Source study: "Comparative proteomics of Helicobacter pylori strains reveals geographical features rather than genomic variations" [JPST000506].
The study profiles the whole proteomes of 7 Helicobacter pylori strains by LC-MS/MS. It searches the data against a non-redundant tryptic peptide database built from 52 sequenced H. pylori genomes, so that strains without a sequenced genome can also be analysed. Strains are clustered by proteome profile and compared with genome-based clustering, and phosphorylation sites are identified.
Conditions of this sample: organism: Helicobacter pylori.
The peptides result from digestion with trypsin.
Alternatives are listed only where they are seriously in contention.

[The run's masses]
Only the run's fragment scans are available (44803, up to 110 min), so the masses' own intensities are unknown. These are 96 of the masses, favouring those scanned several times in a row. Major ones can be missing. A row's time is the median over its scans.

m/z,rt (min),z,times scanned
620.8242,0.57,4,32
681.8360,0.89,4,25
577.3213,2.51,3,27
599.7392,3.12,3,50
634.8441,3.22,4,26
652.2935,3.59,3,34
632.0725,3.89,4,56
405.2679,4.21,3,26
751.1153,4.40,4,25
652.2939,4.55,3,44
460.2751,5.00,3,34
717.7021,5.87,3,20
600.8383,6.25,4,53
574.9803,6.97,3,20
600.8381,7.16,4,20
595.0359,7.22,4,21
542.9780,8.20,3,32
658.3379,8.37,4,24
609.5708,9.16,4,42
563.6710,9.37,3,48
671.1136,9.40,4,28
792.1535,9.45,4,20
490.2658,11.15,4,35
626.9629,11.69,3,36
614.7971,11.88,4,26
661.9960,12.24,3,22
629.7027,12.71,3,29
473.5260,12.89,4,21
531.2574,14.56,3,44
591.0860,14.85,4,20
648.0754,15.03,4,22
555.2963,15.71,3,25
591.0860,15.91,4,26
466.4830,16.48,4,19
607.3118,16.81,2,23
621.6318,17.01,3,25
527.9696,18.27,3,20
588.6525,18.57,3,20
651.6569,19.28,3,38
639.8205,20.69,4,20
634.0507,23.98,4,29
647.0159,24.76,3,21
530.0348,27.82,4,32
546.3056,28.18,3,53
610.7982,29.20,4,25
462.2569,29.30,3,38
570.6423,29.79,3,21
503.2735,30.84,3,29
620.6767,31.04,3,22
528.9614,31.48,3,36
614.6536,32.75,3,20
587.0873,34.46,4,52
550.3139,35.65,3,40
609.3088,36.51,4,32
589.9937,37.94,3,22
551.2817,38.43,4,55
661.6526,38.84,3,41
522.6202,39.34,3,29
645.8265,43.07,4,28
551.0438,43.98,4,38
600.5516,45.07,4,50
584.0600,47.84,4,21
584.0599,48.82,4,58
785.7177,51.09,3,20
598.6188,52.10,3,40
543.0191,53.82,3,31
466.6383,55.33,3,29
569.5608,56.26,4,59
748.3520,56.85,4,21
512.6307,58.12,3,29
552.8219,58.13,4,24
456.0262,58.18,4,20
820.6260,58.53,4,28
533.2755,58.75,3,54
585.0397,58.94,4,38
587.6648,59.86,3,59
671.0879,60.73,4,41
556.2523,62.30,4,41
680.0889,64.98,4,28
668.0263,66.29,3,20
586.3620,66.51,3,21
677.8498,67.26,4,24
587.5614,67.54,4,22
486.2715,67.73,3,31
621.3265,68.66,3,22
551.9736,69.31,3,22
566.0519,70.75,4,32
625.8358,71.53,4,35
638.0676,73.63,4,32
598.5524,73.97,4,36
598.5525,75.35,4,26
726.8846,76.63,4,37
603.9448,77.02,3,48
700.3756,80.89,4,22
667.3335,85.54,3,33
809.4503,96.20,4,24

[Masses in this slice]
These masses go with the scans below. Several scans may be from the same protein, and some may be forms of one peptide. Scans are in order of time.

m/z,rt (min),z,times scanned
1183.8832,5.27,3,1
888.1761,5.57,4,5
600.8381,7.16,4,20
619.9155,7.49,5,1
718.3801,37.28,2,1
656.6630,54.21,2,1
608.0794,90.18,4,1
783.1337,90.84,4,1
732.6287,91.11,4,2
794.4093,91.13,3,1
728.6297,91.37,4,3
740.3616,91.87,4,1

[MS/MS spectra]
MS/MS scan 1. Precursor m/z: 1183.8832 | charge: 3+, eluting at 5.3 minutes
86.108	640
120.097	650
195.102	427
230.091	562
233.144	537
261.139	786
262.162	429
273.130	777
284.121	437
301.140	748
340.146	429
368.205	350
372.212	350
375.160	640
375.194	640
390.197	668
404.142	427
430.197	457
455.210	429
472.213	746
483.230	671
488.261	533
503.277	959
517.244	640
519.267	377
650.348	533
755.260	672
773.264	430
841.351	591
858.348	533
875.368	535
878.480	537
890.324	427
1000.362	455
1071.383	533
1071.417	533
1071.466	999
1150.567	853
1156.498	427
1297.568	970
Explained peaks: y4 = 390.197, y5 = 503.277, y6 = 650.348, y8 = 878.480, y11 = 1150.567, b2 = 301.140, b7 = 773.264, b10 = 1071.466, b12 = 1297.568, b3-H2O = 340.146, b7-H2O = 755.260, a2 = 273.130, int(PYN) = 375.160, int(SSDN) = 404.142, int(SDNL) = 430.197
Top hit: YHGNGEDLNALISSDNLVPYNISGQDLFLGADK
Conf.: fairly high

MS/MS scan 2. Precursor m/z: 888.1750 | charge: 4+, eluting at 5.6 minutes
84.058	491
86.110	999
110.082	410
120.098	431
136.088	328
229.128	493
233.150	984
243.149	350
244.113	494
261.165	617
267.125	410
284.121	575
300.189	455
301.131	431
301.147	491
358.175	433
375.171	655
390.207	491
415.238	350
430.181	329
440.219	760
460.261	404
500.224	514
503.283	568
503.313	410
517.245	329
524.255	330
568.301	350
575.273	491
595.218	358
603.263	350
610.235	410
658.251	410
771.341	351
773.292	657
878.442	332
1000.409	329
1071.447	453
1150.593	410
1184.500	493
The same neutral mass as scan 1, at another charge and at about the same time. Recurring here: scan 1's b10, y4 and y5.
Explained peaks: y4 = 390.207, y5 = 503.283, y8 = 878.442, y11 = 1150.593, b2 = 301.131, b6 = 658.251, b7 = 773.292, b9 = 1000.409, b10 = 1071.447, b11 = 1184.500, y5-H2O++ = 243.149, int(PYN) = 375.171
Top hit: YHGNGEDLNALISSDNLVPYNISGQDLFLGADK
Conf.: fairly high

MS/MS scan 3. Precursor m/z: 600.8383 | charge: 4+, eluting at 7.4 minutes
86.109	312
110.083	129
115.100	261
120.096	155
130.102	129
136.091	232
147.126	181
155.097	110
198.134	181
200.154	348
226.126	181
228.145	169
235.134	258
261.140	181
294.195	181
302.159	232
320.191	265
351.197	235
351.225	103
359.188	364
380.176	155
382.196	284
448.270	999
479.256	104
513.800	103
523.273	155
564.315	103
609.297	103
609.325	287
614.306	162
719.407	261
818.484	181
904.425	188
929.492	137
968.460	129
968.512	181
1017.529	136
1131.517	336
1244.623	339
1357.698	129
Explained peaks: y8 = 1017.529, y4-NH3++ = 261.140
Top hit: NFLFLNFLFLGGGFFKPFFK
Conf.: low
Close rivals: NTIKPM[+15.9949]LQKINGVGGVQLNGFR, very low
More than one peptide fits the precursor and some of the fragments.

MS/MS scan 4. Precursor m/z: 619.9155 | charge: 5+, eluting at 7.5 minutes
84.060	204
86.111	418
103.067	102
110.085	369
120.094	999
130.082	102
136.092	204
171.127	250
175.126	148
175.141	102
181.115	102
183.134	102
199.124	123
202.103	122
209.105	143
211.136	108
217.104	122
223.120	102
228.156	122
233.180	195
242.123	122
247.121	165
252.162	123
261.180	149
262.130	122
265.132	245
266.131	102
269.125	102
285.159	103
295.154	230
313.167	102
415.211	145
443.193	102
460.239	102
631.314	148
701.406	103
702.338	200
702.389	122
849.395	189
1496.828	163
Explained peaks: y5 = 631.314, y6 = 702.338, y7 = 849.395, y13 = 1496.828, y2-NH3 = 295.154
Top hit: EYPTPTNFQFLFNLGLRAHFASTMHR
Conf.: low

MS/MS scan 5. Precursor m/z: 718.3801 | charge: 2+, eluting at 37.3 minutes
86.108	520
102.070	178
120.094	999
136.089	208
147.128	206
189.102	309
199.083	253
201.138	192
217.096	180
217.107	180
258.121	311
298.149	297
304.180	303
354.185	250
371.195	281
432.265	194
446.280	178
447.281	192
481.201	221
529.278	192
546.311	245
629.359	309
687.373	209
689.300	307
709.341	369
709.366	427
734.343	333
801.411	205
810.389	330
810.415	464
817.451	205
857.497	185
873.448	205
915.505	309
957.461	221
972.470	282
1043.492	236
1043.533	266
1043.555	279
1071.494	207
Explained peaks: y3 = 446.280, y7 = 915.505, b3-H2O = 298.149, b9-NH3 = 972.470, prec-NH3++ = 709.366
Top hit: DTVGFVLQEWLK with an M+1 precursor
Conf.: very low
Close rivals: DTVGFVLQ[+0.9840]EWLK, very low; KMGAPIEYAIQSK, very low

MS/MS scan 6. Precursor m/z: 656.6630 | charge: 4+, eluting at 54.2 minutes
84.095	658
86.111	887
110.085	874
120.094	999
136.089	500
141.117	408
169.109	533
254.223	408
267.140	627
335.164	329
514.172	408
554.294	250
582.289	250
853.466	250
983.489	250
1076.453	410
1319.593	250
Explained peaks: nothing assigned
Top hit: no reliable match

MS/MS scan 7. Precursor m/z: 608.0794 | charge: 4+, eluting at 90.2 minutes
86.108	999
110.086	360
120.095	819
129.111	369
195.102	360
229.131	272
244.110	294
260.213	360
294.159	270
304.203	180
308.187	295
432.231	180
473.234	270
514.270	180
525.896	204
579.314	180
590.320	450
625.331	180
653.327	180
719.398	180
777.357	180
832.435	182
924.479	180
Explained peaks: y5 = 590.320, y7 = 832.435, b9 = 924.479, b12-NH3++ = 625.331
Top hit: GHLAEVLGFVENIFALETNDLK
Conf.: low

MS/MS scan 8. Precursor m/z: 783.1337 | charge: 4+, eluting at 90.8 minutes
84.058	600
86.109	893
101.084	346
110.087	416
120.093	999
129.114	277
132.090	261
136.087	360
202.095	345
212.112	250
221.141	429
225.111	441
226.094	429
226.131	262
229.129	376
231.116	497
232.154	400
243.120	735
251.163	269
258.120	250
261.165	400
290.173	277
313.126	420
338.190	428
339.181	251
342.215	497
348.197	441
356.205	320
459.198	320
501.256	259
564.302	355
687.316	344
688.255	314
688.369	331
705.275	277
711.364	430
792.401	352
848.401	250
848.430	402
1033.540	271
Explained peaks: y2 = 261.165, y3 = 348.197, y6 = 711.364, y6++ = 356.205, y7 = 848.430, b2 = 202.095, b4 = 459.198, b3-NH3 = 313.126, b6-H2O = 705.275
Top hit: SNQEYTFQTEINQLLDLMIHSLYSNK
Conf.: low

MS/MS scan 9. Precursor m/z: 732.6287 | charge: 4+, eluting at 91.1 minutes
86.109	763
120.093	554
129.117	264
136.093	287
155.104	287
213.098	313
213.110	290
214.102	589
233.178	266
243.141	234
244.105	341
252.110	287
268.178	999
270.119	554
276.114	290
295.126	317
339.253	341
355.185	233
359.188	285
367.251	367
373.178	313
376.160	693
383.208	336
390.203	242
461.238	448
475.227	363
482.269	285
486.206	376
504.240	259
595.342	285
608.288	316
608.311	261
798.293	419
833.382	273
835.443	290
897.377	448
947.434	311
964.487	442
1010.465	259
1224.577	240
Explained peaks: y3 = 390.203, y4 = 461.238, y5 = 608.311, y7 = 835.443, y8 = 964.487, b6 = 798.293, b7 = 897.377, b8 = 1010.465, y3-NH3 = 373.178, y8-NH3 = 947.434, b7-CH4SO = 833.382, int(PDYV) = 475.227
Top hit: FM[+15.9949]QPDYVLVIDPGLVFIENIFANEK
Conf.: fairly high

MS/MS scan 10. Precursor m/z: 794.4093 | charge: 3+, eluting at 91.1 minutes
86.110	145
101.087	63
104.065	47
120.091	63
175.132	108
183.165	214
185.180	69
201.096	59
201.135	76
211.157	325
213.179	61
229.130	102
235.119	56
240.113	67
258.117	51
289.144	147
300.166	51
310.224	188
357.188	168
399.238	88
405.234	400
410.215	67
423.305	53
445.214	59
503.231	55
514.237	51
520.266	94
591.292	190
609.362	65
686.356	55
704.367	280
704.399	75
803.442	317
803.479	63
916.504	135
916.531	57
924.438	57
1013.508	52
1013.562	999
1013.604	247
Explained peaks: y3 = 405.234, y4 = 520.266, y5 = 591.292, y6 = 704.367, y7 = 803.442, y8 = 916.531, y9 = 1013.562, b3 = 357.188, b8 = 924.438, y2-NH3 = 289.144, y4-NH3 = 503.231, y6-H2O = 686.356, int(MAEI) = 445.214, int(PLVIAD) = 609.362
Top hit: VEQIGYSFMAEIPLVIADVMR
Conf.: fairly high

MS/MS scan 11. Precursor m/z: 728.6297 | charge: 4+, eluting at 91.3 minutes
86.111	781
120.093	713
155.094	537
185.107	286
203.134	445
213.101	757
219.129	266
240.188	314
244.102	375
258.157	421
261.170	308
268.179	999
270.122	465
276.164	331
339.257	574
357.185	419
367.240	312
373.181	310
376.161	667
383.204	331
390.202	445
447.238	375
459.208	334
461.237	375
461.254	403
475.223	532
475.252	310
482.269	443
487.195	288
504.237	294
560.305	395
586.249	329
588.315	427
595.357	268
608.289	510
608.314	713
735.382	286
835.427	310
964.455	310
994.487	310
Against scan 9, this peptide measures about 16.00 Da lighter. Recurring here: that scan's y3, y4, y5 and y7. Moved by the same mass: scan 9's b8 to 994.487.
Explained peaks: y2 = 276.164, y3 = 390.202, y4 = 461.237, y5 = 608.314, y7 = 835.427, y8 = 964.455, b4 = 504.237, b8 = 994.487, y2-H2O = 258.157, y3-NH3 = 373.181, b4-NH3 = 487.195, int(IEN) = 357.185, int(PGLV) = 367.240, int(PDY) = 376.161, int(PDYV) = 475.223, int(PDYVL) = 588.315
Top hit: FMQPDYVLVIDPGLVFIENIFANEK
Conf.: fairly high

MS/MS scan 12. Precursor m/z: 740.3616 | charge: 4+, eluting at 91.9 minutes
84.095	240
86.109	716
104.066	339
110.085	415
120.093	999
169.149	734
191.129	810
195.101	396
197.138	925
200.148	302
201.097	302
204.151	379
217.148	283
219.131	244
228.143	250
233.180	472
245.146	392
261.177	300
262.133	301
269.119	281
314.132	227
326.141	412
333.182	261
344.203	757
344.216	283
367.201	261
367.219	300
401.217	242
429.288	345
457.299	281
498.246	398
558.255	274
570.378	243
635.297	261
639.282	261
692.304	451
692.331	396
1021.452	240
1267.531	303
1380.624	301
Explained peaks: y3 = 367.201, y4 = 498.246, y5 = 635.297, y6 = 692.331, y11 = 1267.531, y12 = 1380.624, b9 = 1021.452, b2-H2O = 201.097
Top hit: AFNLAEMLMTPVFLLMDETVGHMYGK
Conf.: fairly high

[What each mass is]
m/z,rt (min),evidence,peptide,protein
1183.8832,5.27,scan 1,YHGNGEDLNALISSDNLVPYNISGQDLFLGADK,flgL
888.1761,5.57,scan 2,YHGNGEDLNALISSDNLVPYNISGQDLFLGADK,flgL
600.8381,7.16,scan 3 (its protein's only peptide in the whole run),NFLFLNFLFLGGGFFKPFFK (uncertain),"Uncharacterized protein (A0A2A6XHC9), if the peptide is right (rests on one peptide)"
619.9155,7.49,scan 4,EYPTPTNFQFLFNLGLRAHFASTMHR (uncertain),"hopG, if the peptide is right"
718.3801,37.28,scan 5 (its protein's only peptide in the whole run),DTVGFVLQEWLK with an M+1 precursor (only a guess),"Restriction endonuclease (A0A7Z6SSR5), if the peptide is right (rests on one peptide)"
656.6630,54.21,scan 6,not assigned,-
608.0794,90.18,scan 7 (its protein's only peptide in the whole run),GHLAEVLGFVENIFALETNDLK (uncertain),"gatC, if the peptide is right (rests on one peptide)"
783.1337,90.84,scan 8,SNQEYTFQTEINQLLDLMIHSLYSNK (uncertain),"htpG, if the peptide is right"
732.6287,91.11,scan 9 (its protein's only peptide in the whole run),FM[+15.9949]QPDYVLVIDPGLVFIENIFANEK,porC (rests on one peptide)
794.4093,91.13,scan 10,VEQIGYSFMAEIPLVIADVMR,2-oxoglutarate synthase subunit alpha (A0ABD7CBN9)
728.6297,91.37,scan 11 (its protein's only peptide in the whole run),FMQPDYVLVIDPGLVFIENIFANEK,porC (rests on one peptide)
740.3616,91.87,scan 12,AFNLAEMLMTPVFLLMDETVGHMYGK,2-oxoglutarate synthase subunit alpha (A0ABD7CBN9)

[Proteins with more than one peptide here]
- Scans 10 and 12: 2 peptides of 2-oxoglutarate synthase subunit alpha (HGK51_02895, A0ABD7CBN9). These scans cover residues 86-106 and 153-178 of its 375 residues.